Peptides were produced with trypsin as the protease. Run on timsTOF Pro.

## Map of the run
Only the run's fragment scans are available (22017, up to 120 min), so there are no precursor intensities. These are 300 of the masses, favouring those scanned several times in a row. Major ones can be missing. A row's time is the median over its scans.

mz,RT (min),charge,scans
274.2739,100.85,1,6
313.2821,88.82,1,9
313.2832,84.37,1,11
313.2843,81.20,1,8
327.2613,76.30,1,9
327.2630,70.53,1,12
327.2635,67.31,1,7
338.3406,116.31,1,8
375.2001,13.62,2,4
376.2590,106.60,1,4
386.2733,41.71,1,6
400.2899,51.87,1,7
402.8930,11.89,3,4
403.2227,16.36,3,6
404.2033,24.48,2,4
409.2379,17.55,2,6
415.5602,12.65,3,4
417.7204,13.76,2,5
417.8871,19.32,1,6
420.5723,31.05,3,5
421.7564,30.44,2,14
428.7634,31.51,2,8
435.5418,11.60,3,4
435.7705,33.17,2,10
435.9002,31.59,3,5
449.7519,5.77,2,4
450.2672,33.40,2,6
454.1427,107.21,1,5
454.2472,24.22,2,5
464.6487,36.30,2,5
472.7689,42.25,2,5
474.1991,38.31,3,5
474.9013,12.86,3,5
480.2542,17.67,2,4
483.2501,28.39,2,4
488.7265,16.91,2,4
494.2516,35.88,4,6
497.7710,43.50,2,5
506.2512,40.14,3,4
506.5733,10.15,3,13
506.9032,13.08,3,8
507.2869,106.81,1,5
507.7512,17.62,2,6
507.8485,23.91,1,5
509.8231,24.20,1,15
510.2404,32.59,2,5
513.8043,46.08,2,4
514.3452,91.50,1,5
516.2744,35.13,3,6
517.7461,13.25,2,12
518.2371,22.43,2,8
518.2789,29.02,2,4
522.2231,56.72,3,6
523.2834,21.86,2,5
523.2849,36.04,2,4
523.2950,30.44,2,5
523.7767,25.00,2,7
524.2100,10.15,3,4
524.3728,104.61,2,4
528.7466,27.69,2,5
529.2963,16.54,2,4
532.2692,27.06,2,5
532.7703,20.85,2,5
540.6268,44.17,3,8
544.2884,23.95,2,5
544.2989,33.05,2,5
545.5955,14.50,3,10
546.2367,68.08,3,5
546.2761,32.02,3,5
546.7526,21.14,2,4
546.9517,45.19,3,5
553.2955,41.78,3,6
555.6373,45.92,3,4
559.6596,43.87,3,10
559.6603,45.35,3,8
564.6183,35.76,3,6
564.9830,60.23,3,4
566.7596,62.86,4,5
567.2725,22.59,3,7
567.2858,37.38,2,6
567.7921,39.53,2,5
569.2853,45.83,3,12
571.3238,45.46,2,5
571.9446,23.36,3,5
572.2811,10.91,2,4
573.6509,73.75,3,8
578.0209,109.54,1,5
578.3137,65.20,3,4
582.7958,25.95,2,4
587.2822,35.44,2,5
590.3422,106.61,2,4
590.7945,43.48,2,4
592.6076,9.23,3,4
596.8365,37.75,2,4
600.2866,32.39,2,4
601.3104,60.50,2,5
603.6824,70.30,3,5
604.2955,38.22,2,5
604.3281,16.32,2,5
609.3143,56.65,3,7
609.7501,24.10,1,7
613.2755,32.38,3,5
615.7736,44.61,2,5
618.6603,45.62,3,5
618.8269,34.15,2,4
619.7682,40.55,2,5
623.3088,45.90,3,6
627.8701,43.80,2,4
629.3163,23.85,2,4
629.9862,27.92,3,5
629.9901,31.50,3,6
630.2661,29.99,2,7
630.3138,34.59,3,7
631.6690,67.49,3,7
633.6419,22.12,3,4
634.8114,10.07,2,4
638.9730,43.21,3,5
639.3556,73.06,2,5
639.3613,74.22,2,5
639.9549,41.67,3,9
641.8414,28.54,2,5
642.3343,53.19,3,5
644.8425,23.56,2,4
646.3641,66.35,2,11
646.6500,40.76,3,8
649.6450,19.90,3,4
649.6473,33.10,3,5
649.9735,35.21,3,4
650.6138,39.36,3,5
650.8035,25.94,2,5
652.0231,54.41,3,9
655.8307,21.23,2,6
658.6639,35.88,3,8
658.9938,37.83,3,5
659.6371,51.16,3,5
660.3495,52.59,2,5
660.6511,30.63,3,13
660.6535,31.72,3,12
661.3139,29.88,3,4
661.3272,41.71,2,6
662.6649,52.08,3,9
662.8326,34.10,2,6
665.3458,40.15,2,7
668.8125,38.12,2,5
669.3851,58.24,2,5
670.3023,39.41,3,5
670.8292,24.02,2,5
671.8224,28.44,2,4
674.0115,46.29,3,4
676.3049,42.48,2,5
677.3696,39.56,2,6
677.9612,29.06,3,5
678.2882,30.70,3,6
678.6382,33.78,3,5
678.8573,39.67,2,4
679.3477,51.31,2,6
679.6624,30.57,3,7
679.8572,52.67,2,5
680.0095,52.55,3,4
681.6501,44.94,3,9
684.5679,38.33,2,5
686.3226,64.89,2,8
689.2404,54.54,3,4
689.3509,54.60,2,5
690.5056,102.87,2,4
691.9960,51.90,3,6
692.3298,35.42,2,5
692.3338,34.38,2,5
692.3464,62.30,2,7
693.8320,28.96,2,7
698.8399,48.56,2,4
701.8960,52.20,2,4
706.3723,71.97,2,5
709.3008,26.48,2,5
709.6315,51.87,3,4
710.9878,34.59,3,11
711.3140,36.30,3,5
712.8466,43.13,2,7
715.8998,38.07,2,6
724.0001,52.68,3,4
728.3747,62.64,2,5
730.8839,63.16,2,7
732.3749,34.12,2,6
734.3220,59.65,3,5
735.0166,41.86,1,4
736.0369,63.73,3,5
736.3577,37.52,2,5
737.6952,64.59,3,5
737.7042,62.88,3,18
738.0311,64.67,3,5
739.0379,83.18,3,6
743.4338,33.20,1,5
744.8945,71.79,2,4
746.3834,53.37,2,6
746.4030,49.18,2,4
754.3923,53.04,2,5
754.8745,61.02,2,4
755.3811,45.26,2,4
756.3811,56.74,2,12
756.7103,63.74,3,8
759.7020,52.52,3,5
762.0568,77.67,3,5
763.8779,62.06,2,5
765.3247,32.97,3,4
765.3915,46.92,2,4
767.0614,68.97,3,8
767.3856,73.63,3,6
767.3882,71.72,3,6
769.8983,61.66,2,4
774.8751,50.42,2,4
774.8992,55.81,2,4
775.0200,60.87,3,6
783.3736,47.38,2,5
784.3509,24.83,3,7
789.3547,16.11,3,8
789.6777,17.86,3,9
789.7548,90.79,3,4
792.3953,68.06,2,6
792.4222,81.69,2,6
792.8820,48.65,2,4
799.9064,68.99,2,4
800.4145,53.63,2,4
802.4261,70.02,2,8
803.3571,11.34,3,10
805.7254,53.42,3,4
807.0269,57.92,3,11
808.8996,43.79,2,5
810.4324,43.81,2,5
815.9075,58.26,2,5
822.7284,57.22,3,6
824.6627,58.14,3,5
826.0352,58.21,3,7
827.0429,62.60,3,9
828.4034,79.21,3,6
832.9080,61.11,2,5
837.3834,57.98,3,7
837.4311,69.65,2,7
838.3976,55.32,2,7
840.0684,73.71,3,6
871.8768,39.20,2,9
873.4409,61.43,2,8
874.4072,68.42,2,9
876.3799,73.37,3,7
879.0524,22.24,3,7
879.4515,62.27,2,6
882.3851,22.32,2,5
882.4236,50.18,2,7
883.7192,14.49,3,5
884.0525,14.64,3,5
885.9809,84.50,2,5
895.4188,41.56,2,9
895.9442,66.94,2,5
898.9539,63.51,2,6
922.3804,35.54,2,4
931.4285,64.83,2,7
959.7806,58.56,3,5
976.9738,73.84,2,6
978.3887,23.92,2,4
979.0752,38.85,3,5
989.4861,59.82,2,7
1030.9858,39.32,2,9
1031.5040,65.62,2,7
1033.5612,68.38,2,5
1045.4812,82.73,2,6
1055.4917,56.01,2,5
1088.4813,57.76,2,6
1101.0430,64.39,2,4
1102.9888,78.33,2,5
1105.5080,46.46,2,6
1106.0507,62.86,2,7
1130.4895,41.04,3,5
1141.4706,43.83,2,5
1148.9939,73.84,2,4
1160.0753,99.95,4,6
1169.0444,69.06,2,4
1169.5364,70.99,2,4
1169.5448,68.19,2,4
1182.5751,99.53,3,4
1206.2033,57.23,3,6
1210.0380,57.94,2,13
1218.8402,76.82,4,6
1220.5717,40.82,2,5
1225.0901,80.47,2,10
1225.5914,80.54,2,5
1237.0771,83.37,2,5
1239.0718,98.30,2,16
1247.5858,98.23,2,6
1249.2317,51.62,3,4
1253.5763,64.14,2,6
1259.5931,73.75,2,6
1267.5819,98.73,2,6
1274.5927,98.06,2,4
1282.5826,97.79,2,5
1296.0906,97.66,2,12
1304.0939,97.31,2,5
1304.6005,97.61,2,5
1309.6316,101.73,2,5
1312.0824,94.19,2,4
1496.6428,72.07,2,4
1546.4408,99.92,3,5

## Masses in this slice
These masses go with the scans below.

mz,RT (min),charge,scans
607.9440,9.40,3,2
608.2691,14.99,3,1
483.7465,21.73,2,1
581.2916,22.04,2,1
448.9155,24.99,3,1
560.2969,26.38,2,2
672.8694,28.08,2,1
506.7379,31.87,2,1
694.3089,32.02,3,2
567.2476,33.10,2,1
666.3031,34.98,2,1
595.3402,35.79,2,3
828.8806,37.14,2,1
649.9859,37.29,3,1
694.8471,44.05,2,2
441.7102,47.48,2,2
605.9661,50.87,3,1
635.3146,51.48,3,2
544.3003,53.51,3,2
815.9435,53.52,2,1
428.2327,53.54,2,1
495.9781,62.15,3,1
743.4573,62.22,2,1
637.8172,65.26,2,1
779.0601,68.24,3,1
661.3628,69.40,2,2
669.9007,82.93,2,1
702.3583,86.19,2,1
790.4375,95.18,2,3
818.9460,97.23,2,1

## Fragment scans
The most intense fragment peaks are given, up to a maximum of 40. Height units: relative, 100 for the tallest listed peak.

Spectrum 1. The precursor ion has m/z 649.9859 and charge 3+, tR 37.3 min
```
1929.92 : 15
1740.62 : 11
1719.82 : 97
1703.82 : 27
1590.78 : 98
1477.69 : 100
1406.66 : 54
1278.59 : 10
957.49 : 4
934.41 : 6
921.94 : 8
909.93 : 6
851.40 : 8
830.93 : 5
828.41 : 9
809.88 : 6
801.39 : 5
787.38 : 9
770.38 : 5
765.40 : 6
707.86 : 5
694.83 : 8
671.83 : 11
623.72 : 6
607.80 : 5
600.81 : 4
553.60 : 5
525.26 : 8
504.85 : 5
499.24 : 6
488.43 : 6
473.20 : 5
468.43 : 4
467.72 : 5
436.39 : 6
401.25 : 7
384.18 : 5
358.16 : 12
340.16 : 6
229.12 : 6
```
Interpreted peaks: 851.40 is y(7) | 1278.59 is y(11) | 1406.66 is y(12) +Q | 1477.69 is y(13) +A | 1590.78 is y(14) +L | 1719.82 is y(15) +E | 229.12 is b(2) +DL | 358.16 is b(3) +E | 694.83 is y(12)-H2O²⁺ | 787.38 is y(14)-NH3²⁺
Top hit: DLELAQEQAVANM(+15.99)RESK
Est. probability: 0.90

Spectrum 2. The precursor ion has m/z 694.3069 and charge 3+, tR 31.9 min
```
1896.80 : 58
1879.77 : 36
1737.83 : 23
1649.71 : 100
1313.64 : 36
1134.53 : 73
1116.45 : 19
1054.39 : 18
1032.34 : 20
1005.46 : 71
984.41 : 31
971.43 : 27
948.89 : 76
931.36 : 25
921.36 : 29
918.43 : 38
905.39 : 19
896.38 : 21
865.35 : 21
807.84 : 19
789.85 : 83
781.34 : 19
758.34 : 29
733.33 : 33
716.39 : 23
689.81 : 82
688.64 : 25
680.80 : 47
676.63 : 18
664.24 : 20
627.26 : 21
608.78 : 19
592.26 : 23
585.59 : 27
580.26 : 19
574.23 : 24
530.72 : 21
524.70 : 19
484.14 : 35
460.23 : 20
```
Interpreted peaks: 716.39 is y(6) | 918.43 is y(8) +SD | 1005.46 is y(9) +S | 789.85 is y(14)²⁺ | 1649.71 is y(15) +A | 905.39 is y(16)²⁺ +C(+57.02) | 1896.80 is y(17) +S | 948.89 is y(17)²⁺ | 984.41 is y(18)²⁺ +A | 680.80 is y(12)-NH3²⁺ | 781.34 is y(14)-NH3²⁺ | 896.38 is y(16)-H2O²⁺ | 1879.77 is y(17)-NH3 | 931.36 is b(9)-NH3 | 688.64 is p-NH3³⁺
Top hit: LASC(+57.02)ANSPM(+15.99)QSSDFSIGHR
Est. probability: 0.90

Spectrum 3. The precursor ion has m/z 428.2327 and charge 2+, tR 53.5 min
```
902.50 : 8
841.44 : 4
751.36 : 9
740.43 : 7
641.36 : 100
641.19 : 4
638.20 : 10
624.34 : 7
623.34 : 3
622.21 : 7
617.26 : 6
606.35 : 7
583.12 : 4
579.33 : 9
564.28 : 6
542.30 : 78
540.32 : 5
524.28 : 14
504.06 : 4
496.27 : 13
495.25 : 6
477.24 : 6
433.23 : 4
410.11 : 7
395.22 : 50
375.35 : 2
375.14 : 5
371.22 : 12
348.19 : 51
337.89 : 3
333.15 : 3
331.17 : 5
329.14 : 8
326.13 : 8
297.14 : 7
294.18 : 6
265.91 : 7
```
Interpreted peaks: 294.18 is y(2) +FK | 395.22 is y(3) +T | 542.30 is y(4) +F | 641.36 is y(5) +V | 740.43 is y(6) +V | 524.28 is y(4)-H2O | 624.34 is y(5)-NH3 | 348.19 is internal VFT
Top hit: DVVFTFK
Est. probability: 0.99

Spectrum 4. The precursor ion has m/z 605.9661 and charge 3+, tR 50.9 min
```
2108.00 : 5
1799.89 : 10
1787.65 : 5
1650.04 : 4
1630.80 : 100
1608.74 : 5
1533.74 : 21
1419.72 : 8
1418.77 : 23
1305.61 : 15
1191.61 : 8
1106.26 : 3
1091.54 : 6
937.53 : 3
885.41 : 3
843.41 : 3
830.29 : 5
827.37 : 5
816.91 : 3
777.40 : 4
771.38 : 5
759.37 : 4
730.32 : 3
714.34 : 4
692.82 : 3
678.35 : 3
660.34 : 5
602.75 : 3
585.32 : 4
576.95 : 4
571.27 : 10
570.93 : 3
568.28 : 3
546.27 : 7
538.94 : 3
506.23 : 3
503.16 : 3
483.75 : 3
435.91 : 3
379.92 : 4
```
Interpreted peaks: 1091.54 is y(9) | 1533.74 is y(13) | 1630.80 is y(14) +P | 660.34 is y(6)-NH3
Top hit: ANPDIDVEWVRDGTTK
Est. probability: 0.60

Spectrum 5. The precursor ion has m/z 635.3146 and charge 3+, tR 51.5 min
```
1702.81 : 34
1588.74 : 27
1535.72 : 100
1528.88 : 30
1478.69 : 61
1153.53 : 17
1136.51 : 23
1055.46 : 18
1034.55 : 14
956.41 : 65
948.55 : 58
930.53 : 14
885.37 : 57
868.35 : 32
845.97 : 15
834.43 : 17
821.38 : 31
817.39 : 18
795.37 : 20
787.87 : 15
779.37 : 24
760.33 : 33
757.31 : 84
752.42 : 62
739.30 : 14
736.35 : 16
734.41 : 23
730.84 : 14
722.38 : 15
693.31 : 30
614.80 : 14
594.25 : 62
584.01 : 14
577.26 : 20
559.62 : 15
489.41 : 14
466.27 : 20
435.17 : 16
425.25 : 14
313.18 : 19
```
Interpreted peaks: 594.25 is y(5) | 757.31 is y(6) +Y | 885.37 is y(7) +Q | 956.41 is y(8) +A | 1478.69 is y(14) | 1535.72 is y(15) +G | 752.42 is b(9) | 948.55 is b(11) +PV | 693.31 is y(6)-CH4SO | 739.30 is y(6)-H2O | 821.38 is y(7)-CH4SO | 868.35 is y(7)-NH3 | 730.84 is y(14)-H2O²⁺ | 1588.74 is y(16)-H2O | 795.37 is y(16)-NH3²⁺ | 1702.81 is y(17)-NH3 | 734.41 is b(9)-H2O | 930.53 is b(11)-H2O | 313.18 is internal ALAG
Top hit: IALAGPATGPVAQYGDM(+15.99)QK
Est. probability: 0.90

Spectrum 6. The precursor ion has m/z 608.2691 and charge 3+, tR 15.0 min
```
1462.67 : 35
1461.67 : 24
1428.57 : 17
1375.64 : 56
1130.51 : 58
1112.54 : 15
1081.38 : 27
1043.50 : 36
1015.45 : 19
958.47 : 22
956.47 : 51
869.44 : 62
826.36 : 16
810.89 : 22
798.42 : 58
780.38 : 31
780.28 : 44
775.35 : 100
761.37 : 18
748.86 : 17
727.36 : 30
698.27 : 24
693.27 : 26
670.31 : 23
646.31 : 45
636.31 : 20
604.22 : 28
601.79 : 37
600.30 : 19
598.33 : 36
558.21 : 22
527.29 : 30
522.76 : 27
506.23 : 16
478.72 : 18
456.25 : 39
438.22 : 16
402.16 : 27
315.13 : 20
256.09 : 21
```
Interpreted peaks: 456.25 is y(4) | 527.29 is y(5) +A | 598.33 is y(6) +A | 727.36 is y(7) +E | 798.42 is y(8) +A | 869.44 is y(9) +A | 956.47 is y(10) +S | 1043.50 is y(11) +S | 1375.64 is y(15) | 1462.67 is y(16) +S | 775.35 is y(17)²⁺ +S | 693.27 is b(8) | 780.28 is b(9) +S | 780.38 is y(8)-H2O | 1112.54 is y(12)-H2O | 256.09 is b(3)-H2O | 604.22 is b(7)-H2O
Top hit: N(+0.98)SASSSSASSSAAEAAHTAK
Est. probability: 0.90

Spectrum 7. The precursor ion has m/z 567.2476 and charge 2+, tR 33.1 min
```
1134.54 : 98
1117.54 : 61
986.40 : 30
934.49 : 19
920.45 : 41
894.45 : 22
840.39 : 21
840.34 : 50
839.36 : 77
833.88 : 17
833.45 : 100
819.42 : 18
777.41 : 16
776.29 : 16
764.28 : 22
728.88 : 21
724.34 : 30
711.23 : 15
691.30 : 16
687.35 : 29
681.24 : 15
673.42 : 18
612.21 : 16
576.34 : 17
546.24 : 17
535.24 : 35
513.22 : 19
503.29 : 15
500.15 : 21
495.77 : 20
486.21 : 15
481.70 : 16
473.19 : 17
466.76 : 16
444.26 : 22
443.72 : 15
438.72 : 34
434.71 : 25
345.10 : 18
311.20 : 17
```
Interpreted peaks: 724.34 is y(6) | 986.40 is y(8) +M(+15.99)D | 711.23 is b(6)
Top hit: FM(+15.99)DGEDYIK
Est. probability: 0.90

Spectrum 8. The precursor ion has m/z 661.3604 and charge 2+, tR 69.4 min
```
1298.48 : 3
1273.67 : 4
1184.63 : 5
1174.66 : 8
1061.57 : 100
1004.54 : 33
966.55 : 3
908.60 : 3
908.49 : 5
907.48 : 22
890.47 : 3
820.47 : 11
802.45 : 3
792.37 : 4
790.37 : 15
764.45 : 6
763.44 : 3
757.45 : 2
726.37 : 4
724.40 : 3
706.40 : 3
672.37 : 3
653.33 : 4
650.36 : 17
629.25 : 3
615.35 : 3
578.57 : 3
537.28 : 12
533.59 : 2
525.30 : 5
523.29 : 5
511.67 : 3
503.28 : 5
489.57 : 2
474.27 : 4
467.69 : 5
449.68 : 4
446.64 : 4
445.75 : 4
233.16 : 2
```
Interpreted peaks: 537.28 is y(4) | 650.36 is y(5) +L | 763.44 is y(6) +L | 820.47 is y(7) +G | 907.48 is y(8) +S | 1004.54 is y(9) +P | 1061.57 is y(10) +G | 1174.66 is y(11) +I | 672.37 is b(7) | 890.47 is y(8)-NH3 | 445.75 is y(8)-NH3²⁺ | 966.55 is b(10)-H2O | 233.16 is a(2)
Top hit: FIGPSGLLQAYR
Est. probability: 0.99

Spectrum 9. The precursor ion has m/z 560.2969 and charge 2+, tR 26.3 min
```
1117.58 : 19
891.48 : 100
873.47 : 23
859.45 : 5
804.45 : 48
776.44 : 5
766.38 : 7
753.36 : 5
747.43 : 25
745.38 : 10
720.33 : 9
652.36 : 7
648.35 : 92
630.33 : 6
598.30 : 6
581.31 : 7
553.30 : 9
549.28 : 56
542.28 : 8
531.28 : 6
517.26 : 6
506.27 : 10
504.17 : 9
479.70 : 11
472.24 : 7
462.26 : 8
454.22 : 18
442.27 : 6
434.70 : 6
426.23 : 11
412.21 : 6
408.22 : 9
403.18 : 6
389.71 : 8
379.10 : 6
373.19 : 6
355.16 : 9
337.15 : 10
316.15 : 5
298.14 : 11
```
Interpreted peaks: 462.26 is y(4) | 549.28 is y(5) +S | 648.35 is y(6) +V | 747.43 is y(7) +V | 804.45 is y(8) +G | 891.48 is y(9) +S | 316.15 is b(3) +EVS | 472.24 is b(5) +GV | 745.38 is b(8) +VSS | 531.28 is y(5)-H2O | 873.47 is y(9)-H2O | 298.14 is b(3)-H2O | 355.16 is b(4)-H2O | 454.22 is b(5)-H2O | 553.30 is b(6)-H2O | 403.18 is internal SSVE
Top hit: EVSGVVSSVEK
Est. probability: 0.99

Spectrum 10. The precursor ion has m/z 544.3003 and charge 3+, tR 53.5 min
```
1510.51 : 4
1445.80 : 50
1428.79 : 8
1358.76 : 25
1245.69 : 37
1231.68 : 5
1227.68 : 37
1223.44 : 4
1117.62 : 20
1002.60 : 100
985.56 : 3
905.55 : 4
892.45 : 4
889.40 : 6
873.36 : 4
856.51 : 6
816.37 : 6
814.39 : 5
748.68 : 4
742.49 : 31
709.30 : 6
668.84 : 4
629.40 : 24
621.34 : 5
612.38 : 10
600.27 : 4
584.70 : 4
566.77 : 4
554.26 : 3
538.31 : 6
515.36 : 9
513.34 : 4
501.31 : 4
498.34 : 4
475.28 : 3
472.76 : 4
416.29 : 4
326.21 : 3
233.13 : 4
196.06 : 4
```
Interpreted peaks: 416.29 is y(3) +LRK | 515.36 is y(4) +V | 629.40 is y(5) +N | 742.49 is y(6) +L | 905.55 is y(7) +Y | 1002.60 is y(8) +P | 1117.62 is y(9) +D | 1245.69 is y(10) +Q | 1358.76 is y(11) +L | 1445.80 is y(12) +S | 889.40 is b(8) | 498.34 is y(4)-NH3 | 612.38 is y(5)-NH3 | 985.56 is y(8)-NH3 | 1227.68 is y(10)-H2O | 1428.79 is y(12)-NH3 | 709.30 is b(7)-NH3 | 538.31 is p-H2O³⁺
Top hit: GQSLQDPYLNVLRK
Est. probability: 0.99

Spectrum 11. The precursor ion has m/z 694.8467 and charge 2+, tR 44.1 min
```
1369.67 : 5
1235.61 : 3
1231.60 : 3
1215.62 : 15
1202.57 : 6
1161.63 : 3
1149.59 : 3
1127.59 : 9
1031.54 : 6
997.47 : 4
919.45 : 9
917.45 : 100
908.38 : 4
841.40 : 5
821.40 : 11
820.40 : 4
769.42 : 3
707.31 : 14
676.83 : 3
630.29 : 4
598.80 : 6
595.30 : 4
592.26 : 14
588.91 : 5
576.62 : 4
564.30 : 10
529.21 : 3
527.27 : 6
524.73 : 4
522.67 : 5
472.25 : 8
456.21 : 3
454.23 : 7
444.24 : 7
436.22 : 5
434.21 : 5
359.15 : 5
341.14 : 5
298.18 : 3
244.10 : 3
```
Interpreted peaks: 434.21 is y(3) +C(+57.02)VR | 707.31 is y(6) +DGT | 820.40 is y(7) +I | 917.45 is y(8) +P | 1127.59 is y(10) +PI | 564.30 is y(10)²⁺ | 359.15 is b(4) | 472.25 is b(5) +I | 598.80 is y(11)-H2O²⁺ | 244.10 is b(3)-H2O | 341.14 is b(4)-H2O | 454.23 is b(5)-H2O | 444.24 is a(5)
Top hit: SSSPIPIDGTC(+57.02)VR
Est. probability: 0.99

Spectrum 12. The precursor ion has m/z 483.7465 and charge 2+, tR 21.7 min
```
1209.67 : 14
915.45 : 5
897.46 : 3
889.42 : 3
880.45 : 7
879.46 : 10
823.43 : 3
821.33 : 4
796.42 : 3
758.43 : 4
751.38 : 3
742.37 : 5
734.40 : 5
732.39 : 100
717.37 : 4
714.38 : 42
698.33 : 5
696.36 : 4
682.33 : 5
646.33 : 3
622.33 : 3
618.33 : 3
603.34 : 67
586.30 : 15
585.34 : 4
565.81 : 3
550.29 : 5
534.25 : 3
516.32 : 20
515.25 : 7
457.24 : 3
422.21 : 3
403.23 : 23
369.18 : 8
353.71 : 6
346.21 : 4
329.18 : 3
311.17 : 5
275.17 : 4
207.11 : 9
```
Interpreted peaks: 603.34 is y(6) | 732.39 is y(7) +E | 879.46 is y(8) +F | 585.34 is y(6)-H2O | 714.38 is y(7)-H2O | 207.11 is a(2)
Top hit: SFETNGALK
Est. probability: 0.65

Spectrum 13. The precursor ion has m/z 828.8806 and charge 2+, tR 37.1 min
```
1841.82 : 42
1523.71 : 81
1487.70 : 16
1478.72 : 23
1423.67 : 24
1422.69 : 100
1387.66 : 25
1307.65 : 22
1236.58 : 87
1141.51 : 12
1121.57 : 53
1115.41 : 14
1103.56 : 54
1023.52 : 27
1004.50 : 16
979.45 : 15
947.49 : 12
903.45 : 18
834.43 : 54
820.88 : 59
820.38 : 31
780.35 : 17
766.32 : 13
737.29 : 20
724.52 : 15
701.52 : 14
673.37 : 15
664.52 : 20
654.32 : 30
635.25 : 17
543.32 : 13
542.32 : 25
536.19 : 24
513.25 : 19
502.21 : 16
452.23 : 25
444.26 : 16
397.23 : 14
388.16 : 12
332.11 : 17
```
Interpreted peaks: 536.19 is y(5) | 635.25 is y(6) +V | 1115.41 is y(10) | 542.32 is b(6) | 834.43 is b(8) +EY | 1121.57 is b(11) +STV | 1236.58 is b(12) +D | 1307.65 is b(13) +A | 654.32 is b(13)²⁺ | 1422.69 is b(14) +D | 1523.71 is b(15) +T | 332.11 is y(3)-H2O | 903.45 is b(9)-H2O | 452.23 is b(9)-H2O²⁺ | 1004.50 is b(10)-H2O | 1103.56 is b(11)-H2O | 820.38 is p-NH3²⁺ | 820.88 is p-NH3²⁺ 13C
Top hit: KASVGVEYSTVDADTD
Est. probability: 0.90

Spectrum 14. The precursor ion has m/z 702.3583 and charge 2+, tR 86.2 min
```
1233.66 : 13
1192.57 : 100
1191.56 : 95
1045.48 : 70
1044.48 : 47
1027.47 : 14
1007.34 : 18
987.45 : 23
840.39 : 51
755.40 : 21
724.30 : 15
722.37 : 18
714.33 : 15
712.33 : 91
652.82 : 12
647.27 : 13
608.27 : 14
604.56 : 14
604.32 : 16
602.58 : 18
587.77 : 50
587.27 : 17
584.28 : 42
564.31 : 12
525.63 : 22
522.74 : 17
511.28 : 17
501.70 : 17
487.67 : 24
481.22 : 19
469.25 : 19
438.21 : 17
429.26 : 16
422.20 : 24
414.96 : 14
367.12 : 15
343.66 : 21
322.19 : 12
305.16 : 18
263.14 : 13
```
Interpreted peaks: 322.19 is y(2) +FR | 469.25 is y(3) +F | 584.28 is y(4) +D | 712.33 is y(5) +Q | 840.39 is y(6) +Q | 987.45 is y(7) +F | 1044.48 is y(8) +G | 522.74 is y(8)²⁺ | 652.82 is y(10)²⁺ +LF | 564.31 is b(5) | 305.16 is y(2)-NH3 | 587.27 is y(9)-H2O²⁺
Top hit: VLFGFQQDFFR
Est. probability: 0.99

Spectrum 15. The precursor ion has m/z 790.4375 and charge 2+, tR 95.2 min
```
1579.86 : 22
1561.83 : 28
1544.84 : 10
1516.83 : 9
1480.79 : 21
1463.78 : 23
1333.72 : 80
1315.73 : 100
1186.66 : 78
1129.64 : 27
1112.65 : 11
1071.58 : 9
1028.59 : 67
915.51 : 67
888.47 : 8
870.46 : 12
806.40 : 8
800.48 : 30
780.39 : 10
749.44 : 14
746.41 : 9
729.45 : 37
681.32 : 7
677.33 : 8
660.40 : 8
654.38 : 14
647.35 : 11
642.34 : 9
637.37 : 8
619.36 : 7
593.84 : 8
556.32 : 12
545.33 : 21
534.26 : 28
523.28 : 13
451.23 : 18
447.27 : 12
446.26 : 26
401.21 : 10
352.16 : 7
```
Interpreted peaks: 446.26 is y(4) | 545.33 is y(5) +V | 729.45 is y(7) +AI | 800.48 is y(8) +A | 915.51 is y(9) +D | 1028.59 is y(10) +L | 1129.64 is y(11) +T | 1186.66 is y(12) +G | 593.84 is y(12)²⁺ | 1333.72 is y(13) +F | 1480.79 is y(14) +F | 451.23 is b(4) | 780.39 is b(7) +TLD | 556.32 is y(11)-H2O²⁺ | 1315.73 is y(13)-H2O | 1463.78 is y(14)-NH3 | 534.26 is b(5)-H2O | 647.35 is b(6)-H2O | 1579.86 is p | 352.16 is internal FFG
Top hit: VFFGTLDAAIVALDK
Est. probability: 0.99

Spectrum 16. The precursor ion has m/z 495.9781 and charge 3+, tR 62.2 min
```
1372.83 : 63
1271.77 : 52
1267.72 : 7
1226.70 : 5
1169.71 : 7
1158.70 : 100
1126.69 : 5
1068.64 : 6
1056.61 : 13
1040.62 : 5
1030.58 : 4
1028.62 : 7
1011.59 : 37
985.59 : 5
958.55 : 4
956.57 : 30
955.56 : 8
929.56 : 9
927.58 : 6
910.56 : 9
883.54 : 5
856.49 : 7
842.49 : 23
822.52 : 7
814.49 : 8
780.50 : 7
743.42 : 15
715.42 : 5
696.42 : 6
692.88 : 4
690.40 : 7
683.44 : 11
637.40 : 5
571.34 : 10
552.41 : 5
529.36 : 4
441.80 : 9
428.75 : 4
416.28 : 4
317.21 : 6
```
Interpreted peaks: 317.21 is y(3) +IGK | 416.28 is y(4) +V | 529.36 is y(5) +I | 683.44 is y(7) +PG | 910.56 is y(9) +AR | 1158.70 is y(11) +FT | 1271.77 is y(12) +I | 1372.83 is y(13) +T | 1169.71 is b(11) | 822.52 is y(8)-NH3 | 571.34 is y(11)-NH3²⁺
Top hit: ITIFTARPGIVIGK
Est. probability: 0.95

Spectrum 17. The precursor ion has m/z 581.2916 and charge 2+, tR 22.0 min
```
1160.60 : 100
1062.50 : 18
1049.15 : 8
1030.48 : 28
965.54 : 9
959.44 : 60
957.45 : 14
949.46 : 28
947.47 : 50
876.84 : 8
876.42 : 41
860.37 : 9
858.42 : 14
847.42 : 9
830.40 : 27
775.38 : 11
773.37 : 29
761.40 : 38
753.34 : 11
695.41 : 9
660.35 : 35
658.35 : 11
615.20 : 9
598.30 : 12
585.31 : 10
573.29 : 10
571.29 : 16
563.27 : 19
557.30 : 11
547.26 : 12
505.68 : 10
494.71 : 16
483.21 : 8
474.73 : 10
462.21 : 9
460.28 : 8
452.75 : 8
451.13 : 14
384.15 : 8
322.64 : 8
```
Interpreted peaks: none
Top hit: unassigned

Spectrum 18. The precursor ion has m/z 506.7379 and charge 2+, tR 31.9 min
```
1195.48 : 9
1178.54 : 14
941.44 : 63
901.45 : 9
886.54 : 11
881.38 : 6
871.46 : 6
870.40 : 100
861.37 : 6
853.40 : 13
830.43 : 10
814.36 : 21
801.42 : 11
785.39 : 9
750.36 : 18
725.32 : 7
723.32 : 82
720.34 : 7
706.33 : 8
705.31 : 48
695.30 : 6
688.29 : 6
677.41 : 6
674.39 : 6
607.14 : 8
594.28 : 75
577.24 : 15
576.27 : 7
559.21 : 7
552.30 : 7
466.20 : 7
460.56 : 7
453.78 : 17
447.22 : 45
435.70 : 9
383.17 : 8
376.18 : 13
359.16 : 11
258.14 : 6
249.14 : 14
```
Interpreted peaks: 376.18 is y(3) +NDK | 447.22 is y(4) +A | 594.28 is y(5) +F | 723.32 is y(6) +E | 870.40 is y(7) +F | 435.70 is y(7)²⁺ | 941.44 is y(8) +A | 359.16 is y(3)-NH3 | 576.27 is y(5)-H2O | 705.31 is y(6)-H2O
Top hit: AAFEFANDK
Est. probability: 0.99

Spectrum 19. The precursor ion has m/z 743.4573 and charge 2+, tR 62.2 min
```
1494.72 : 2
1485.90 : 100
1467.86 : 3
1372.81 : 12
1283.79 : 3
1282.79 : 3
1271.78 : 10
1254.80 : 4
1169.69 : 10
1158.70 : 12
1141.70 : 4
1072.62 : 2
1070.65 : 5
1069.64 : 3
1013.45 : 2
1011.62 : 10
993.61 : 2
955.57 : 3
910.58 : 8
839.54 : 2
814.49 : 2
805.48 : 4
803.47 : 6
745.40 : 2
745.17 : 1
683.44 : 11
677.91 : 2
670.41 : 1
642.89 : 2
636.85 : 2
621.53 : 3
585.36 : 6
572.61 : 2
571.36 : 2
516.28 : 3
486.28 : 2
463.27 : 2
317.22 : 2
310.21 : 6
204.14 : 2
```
Same neutral mass as scan 16, in a different charge state and at about the same time. Shared peaks include scan 16's b(11), y(3), y(7), y(9), y(11), y(12) and y(13).
Interpreted peaks: 317.22 is y(3) +IGK | 683.44 is y(7) | 839.54 is y(8) +R | 910.58 is y(9) +A | 1011.62 is y(10) +T | 1158.70 is y(11) +F | 1271.78 is y(12) +I | 1372.81 is y(13) +T | 803.47 is b(7) | 1070.65 is b(10) +PGI | 1169.69 is b(11) +V | 585.36 is b(11)²⁺ | 1282.79 is b(12) +I | 670.41 is b(13)²⁺ +G | 993.61 is y(10)-H2O | 677.91 is y(13)-H2O²⁺ | 310.21 is b(3)-H2O | 1141.70 is a(11) | 1254.80 is a(12) | 1283.79 is b(12) 13C
Top hit: ITIFTARPGIVIGK
Est. probability: 0.99

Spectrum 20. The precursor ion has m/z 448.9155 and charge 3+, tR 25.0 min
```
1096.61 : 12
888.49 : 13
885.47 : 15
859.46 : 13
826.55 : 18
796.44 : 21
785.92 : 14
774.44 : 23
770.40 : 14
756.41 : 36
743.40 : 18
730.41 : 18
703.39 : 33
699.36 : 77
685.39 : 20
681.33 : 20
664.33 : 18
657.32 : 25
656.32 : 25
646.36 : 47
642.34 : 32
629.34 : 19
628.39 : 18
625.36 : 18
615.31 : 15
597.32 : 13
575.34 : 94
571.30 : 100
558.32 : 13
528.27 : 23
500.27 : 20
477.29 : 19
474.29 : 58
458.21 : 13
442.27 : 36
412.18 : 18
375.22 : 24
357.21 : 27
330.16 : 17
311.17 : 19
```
Interpreted peaks: 575.34 is y(5) | 646.36 is y(6) +A | 703.39 is y(7) +G | 774.44 is y(8) +A | 442.27 is b(4) | 571.30 is b(5) +E | 642.34 is b(6) +A | 699.36 is b(7) +G | 770.40 is b(8) +A | 629.34 is y(6)-NH3 | 685.39 is y(7)-H2O | 756.41 is y(8)-H2O | 885.47 is y(9)-H2O
Top hit: KALEEAGASVELK
Est. probability: 0.90

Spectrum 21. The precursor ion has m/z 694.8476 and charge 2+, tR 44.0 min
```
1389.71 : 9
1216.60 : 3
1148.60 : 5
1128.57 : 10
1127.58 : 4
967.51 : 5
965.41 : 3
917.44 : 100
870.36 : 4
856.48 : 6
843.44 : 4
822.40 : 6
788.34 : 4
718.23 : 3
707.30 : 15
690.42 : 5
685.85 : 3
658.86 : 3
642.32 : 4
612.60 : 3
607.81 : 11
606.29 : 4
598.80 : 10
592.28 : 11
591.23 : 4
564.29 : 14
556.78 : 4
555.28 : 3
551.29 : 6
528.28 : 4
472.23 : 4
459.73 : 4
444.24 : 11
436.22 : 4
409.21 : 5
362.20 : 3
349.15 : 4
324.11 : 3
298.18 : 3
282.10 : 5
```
Same precursor as scan 11 and at about the same time. The peaks in common include scan 11's y(6), y(8), y(10) and y(10)²⁺.
Interpreted peaks: 592.28 is y(5) | 707.30 is y(6) +D | 917.44 is y(8) +PI | 1127.58 is y(10) +PI | 564.29 is y(10)²⁺ | 607.81 is y(11)²⁺ +S | 472.23 is b(5) | 555.28 is y(10)-H2O²⁺ | 598.80 is y(11)-H2O²⁺ | 642.32 is y(12)-H2O²⁺ | 444.24 is a(5)
Top hit: SSSPIPIDGTC(+57.02)VR
Est. probability: 0.90

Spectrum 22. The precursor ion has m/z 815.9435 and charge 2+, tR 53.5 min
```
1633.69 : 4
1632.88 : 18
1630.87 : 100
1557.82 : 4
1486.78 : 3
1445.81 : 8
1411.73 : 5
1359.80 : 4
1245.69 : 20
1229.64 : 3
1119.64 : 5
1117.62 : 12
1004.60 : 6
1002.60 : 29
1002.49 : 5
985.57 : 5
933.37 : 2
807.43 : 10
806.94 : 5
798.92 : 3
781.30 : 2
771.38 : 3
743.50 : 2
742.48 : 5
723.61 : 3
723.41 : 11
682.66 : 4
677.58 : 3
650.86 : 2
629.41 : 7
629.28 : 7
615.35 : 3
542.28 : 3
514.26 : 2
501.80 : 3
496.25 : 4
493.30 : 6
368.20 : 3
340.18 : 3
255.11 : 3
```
The same neutral mass as scan 10, in a different charge state and at about the same time. The peaks in common include scan 10's y(5), y(6), y(8), y(9), y(10) and y(12).
Interpreted peaks: 629.41 is y(5) | 742.48 is y(6) +L | 1002.60 is y(8) +PY | 501.80 is y(8)²⁺ | 1117.62 is y(9) +D | 1245.69 is y(10) +Q | 1445.81 is y(12) +SL | 723.41 is y(12)²⁺ | 514.26 is b(5) | 629.28 is b(6) +D | 1002.49 is b(9) +PYL | 985.57 is y(8)-NH3 | 493.30 is y(8)-NH3²⁺ | 255.11 is b(3)-H2O | 368.20 is b(4)-H2O | 496.25 is b(5)-H2O | 806.94 is p-H2O²⁺ | 807.43 is p-NH3²⁺
Top hit: GQSLQDPYLNVLRK
Est. probability: 0.90

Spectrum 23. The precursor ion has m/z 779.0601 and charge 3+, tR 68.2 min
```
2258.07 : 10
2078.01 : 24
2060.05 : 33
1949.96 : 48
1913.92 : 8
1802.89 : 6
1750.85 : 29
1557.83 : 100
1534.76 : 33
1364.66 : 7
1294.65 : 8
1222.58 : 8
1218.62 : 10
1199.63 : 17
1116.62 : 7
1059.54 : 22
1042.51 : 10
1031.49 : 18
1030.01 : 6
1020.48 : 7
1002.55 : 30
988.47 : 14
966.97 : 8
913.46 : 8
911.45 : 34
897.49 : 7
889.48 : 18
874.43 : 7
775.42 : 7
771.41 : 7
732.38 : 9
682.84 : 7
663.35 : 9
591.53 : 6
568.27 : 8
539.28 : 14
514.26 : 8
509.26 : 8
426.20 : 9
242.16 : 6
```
Interpreted peaks: 1059.54 is y(10) | 1222.58 is y(11) +Y | 1364.66 is y(13) +AA | 682.84 is y(13)²⁺ | 732.38 is y(14)²⁺ +V | 1534.76 is y(15) +A | 1750.85 is y(17) +SE | 911.45 is y(18)²⁺ +A | 1949.96 is y(19) +Q | 2078.01 is y(20) +Q | 514.26 is b(5) | 1042.51 is b(11) | 913.46 is y(8)-H2O | 966.97 is y(19)-NH3²⁺ | 568.27 is b(6)-NH3
Top hit: GSLQQASEAVAAYAGEDLAERAK
Est. probability: 0.90

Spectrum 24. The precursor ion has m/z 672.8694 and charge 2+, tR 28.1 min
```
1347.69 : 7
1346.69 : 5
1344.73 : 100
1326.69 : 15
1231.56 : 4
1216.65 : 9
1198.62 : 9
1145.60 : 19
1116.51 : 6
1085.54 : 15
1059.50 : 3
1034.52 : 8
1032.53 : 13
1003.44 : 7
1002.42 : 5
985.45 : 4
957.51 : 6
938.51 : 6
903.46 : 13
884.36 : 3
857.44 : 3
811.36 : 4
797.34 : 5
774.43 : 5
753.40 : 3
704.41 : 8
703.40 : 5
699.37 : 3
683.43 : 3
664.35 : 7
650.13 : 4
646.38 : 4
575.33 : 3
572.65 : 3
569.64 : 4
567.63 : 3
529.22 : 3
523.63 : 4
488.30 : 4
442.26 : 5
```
Same neutral mass as scan 20, at another charge, but 3 min later. Shared peaks include that scan's b(7), y(5), y(6), y(7) and y(8).
Interpreted peaks: 488.30 is y(4) | 575.33 is y(5) +S | 646.38 is y(6) +A | 703.40 is y(7) +G | 774.43 is y(8) +A | 903.46 is y(9) +E | 1032.53 is y(10) +E | 1145.60 is y(11) +L | 1216.65 is y(12) +A | 699.37 is b(7) | 857.44 is b(9) +AS | 1085.54 is b(11) +VE | 1198.62 is b(12) +L | 938.51 is b(10)-H2O | 664.35 is p-NH3²⁺ | 1344.73 is p
Top hit: KALEEAGASVELK
Est. probability: 0.99

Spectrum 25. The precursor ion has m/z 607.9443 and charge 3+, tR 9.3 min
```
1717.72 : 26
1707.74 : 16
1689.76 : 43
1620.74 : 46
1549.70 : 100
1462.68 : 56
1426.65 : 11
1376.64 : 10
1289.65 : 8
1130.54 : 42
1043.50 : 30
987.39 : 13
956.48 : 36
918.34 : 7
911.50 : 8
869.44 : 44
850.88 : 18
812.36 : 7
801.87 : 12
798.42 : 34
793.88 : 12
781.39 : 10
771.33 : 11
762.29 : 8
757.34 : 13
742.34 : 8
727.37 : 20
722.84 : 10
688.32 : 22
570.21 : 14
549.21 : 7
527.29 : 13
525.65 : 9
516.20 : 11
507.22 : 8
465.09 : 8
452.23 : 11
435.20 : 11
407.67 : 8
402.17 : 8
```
Against scan 6, the neutral mass is about 0.97 Da lighter. Shared peaks include scan 6's y(5), y(7), y(8), y(9), y(10), y(11) and y(16).
Interpreted peaks: 527.29 is y(5) | 727.37 is y(7) +EA | 798.42 is y(8) +A | 869.44 is y(9) +A | 956.48 is y(10) +S | 1043.50 is y(11) +S | 1130.54 is y(12) +S | 688.32 is y(15)²⁺ +SSA | 1462.68 is y(16) +S | 1549.70 is y(17) +S | 1620.74 is y(18) +A | 1707.74 is y(19) +S | 781.39 is y(8)-NH3 | 722.84 is y(16)-H2O²⁺ | 801.87 is y(18)-H2O²⁺ | 1689.76 is y(19)-H2O | 516.20 is b(6)-H2O | 762.29 is b(9)-NH3
Top hit: NSASSSSASSSAAEAAHTAK
Est. probability: 0.99

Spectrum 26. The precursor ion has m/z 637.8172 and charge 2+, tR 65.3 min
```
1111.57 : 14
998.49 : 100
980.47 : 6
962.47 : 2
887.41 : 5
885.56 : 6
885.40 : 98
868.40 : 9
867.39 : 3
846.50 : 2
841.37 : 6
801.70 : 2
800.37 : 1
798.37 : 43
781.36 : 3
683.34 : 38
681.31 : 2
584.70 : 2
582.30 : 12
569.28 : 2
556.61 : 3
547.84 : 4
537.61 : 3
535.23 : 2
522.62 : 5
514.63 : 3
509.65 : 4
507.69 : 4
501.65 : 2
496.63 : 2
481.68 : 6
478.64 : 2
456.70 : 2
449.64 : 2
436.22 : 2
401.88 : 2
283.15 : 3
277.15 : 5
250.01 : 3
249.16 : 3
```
Interpreted peaks: 582.30 is y(4) | 683.34 is y(5) +T | 798.37 is y(6) +D | 885.40 is y(7) +S | 998.49 is y(8) +L | 1111.57 is y(9) +L | 277.15 is b(2) +YL | 867.39 is y(7)-H2O | 980.47 is y(8)-H2O
Top hit: YLLSDTYFPR
Est. probability: 0.99

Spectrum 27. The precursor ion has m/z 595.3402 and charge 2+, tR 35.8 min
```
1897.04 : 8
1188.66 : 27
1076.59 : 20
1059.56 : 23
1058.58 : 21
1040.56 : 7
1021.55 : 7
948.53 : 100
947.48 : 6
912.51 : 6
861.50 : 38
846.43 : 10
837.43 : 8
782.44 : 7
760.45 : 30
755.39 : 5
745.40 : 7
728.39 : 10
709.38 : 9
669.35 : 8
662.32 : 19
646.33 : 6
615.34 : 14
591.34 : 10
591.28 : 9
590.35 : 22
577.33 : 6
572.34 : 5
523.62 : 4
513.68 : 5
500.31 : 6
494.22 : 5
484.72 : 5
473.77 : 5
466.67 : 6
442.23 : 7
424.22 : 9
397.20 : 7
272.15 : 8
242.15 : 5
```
Interpreted peaks: 590.35 is y(6) | 760.45 is y(8) +GI | 861.50 is y(9) +T | 948.53 is y(10) +S | 1076.59 is y(11) +Q | 242.15 is b(2) +IQ | 572.34 is y(6)-H2O | 1058.58 is y(11)-H2O | 1059.56 is y(11)-NH3 | 782.44 is b(8)-H2O
Top hit: IQSTGITVSVGK
Est. probability: 0.90

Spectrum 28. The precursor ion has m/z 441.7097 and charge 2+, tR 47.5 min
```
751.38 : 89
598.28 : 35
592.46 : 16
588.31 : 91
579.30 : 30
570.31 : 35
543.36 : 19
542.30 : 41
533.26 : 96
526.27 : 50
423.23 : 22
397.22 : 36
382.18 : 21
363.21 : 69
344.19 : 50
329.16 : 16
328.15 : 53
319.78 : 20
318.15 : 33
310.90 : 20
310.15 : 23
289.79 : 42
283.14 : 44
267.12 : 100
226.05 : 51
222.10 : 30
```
Interpreted peaks: none
Top hit: no reliable match

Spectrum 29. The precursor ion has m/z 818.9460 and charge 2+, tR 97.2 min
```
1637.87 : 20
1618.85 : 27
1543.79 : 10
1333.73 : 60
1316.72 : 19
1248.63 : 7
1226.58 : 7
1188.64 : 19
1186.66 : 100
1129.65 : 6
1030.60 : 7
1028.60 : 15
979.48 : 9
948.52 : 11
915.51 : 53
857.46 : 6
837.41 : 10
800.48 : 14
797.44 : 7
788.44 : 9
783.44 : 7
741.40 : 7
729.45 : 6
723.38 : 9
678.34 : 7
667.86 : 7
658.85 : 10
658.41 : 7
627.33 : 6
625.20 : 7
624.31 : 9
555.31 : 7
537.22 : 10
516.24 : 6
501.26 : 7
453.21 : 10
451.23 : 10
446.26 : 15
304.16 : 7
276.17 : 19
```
Compared with scan 15, this peptide measures about 57.02 Da heavier. Recurring here: scan 15's y(4), y(7), y(8), y(9), y(10), y(11), y(12) and y(13). Shifted by that mass: that scan's b(7) to 837.41.
Interpreted peaks: 446.26 is y(4) | 658.41 is y(6) +IV | 729.45 is y(7) +A | 800.48 is y(8) +A | 915.51 is y(9) +D | 1028.60 is y(10) +L | 1129.65 is y(11) +T | 1186.66 is y(12) +G | 1333.73 is y(13) +F | 304.16 is b(2) +(+57.02)-VF | 451.23 is b(3) +F | 837.41 is b(7) | 979.48 is b(9) +AA | 1316.72 is y(13)-NH3 | 658.85 is y(13)-NH3²⁺ | 276.17 is a(2)
Top hit: (+57.02)-VFFGTLDAAIVALDK
Est. probability: 0.65

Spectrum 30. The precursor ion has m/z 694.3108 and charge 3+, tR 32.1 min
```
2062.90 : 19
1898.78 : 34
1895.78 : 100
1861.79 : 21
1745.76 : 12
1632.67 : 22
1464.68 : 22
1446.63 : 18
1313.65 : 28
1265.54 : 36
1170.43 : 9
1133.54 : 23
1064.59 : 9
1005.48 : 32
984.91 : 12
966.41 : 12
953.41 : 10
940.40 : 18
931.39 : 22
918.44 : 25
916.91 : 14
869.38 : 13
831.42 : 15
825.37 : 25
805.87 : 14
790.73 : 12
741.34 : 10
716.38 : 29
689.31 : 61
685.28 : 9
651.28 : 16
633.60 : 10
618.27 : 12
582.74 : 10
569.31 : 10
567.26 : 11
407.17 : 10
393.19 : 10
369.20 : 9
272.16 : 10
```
The same precursor as scan 2 and at about the same time. The peaks in common include scan 2's y(6), y(8) and y(9).
Interpreted peaks: 369.20 is y(3) +GHR | 569.31 is y(5) +SI | 716.38 is y(6) +F | 831.42 is y(7) +D | 918.44 is y(8) +S | 1005.48 is y(9) +S | 1133.54 is y(10) +Q | 567.26 is y(10)²⁺ | 689.31 is y(12)²⁺ +PM(+15.99) | 1464.68 is y(13) +S | 825.37 is y(15)²⁺ +AN | 272.16 is b(3) +LAS | 1446.63 is y(13)-H2O | 940.40 is y(17)-NH3²⁺
Top hit: LASC(+57.02)ANSPM(+15.99)QSSDFSIGHR
Est. probability: 0.99

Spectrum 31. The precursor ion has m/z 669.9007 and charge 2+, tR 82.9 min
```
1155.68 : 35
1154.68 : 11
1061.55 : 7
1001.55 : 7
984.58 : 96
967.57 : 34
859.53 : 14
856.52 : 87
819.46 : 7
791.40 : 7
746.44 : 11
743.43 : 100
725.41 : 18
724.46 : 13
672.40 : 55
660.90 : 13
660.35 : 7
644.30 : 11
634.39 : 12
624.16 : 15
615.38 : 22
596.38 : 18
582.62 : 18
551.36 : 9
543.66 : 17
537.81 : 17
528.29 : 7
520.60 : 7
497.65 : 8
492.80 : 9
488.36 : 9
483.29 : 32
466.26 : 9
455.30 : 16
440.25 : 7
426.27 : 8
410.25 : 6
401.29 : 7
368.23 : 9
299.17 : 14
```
Interpreted peaks: 401.29 is y(3) +LIR | 615.38 is y(5) +VD | 672.40 is y(6) +G | 743.43 is y(7) +A | 856.52 is y(8) +I | 984.58 is y(9) +Q | 492.80 is y(9)²⁺ | 1154.68 is y(11) +GL | 634.39 is y(12)²⁺ +L | 483.29 is b(5) | 596.38 is b(6) +I | 967.57 is y(9)-NH3 | 466.26 is b(5)-NH3 | 455.30 is a(5) | 660.90 is p-H2O²⁺ | 299.17 is internal GLQ
Top hit: ALGLQIAGVDLIR
Est. probability: 0.99

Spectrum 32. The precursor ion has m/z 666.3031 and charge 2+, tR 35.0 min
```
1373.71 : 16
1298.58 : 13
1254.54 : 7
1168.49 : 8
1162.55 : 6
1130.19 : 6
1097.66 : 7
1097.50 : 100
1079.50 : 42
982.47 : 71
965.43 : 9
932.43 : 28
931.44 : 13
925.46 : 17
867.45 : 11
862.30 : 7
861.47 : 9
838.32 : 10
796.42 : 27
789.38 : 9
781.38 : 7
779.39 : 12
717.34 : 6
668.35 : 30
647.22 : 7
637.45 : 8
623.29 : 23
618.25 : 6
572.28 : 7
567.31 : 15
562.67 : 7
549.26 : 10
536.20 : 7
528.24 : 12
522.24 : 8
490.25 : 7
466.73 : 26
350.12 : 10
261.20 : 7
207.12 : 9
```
Interpreted peaks: 567.31 is y(5) | 668.35 is y(6) +T | 796.42 is y(7) +Q | 925.46 is y(8) +E | 982.47 is y(9) +G | 1097.50 is y(10) +D | 549.26 is y(10)²⁺ | 536.20 is b(5) | 779.39 is y(7)-NH3 | 965.43 is y(9)-NH3 | 1079.50 is y(10)-H2O | 647.22 is b(6)-NH3 | 1168.49 is b(11)-NH3 | 207.12 is a(2)
Top hit: SFDGEQTSYGLK
Est. probability: 0.99

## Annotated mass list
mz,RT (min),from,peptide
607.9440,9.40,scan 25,NSASSSSASSSAAEAAHTAK
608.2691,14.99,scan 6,N(+0.98)SASSSSASSSAAEAAHTAK
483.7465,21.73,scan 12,SFETNGALK (uncertain)
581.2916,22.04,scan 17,unlabelled
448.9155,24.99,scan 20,KALEEAGASVELK
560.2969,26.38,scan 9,EVSGVVSSVEK
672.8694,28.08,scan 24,KALEEAGASVELK
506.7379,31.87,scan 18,AAFEFANDK
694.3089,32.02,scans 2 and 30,LASC(+57.02)ANSPM(+15.99)QSSDFSIGHR
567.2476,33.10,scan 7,FM(+15.99)DGEDYIK
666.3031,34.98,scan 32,SFDGEQTSYGLK
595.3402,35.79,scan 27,IQSTGITVSVGK
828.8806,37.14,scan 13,KASVGVEYSTVDADTD
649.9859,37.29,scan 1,DLELAQEQAVANM(+15.99)RESK
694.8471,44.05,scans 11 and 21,SSSPIPIDGTC(+57.02)VR
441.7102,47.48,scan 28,unlabelled
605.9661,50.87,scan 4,ANPDIDVEWVRDGTTK (uncertain)
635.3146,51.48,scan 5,IALAGPATGPVAQYGDM(+15.99)QK
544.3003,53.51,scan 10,GQSLQDPYLNVLRK
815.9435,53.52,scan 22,GQSLQDPYLNVLRK
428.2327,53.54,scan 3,DVVFTFK
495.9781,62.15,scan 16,ITIFTARPGIVIGK
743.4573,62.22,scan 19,ITIFTARPGIVIGK
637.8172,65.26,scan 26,YLLSDTYFPR
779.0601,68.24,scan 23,GSLQQASEAVAAYAGEDLAERAK
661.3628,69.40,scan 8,FIGPSGLLQAYR
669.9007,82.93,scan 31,ALGLQIAGVDLIR
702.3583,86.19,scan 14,VLFGFQQDFFR
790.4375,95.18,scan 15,VFFGTLDAAIVALDK
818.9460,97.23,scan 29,(+57.02)-VFFGTLDAAIVALDK (uncertain)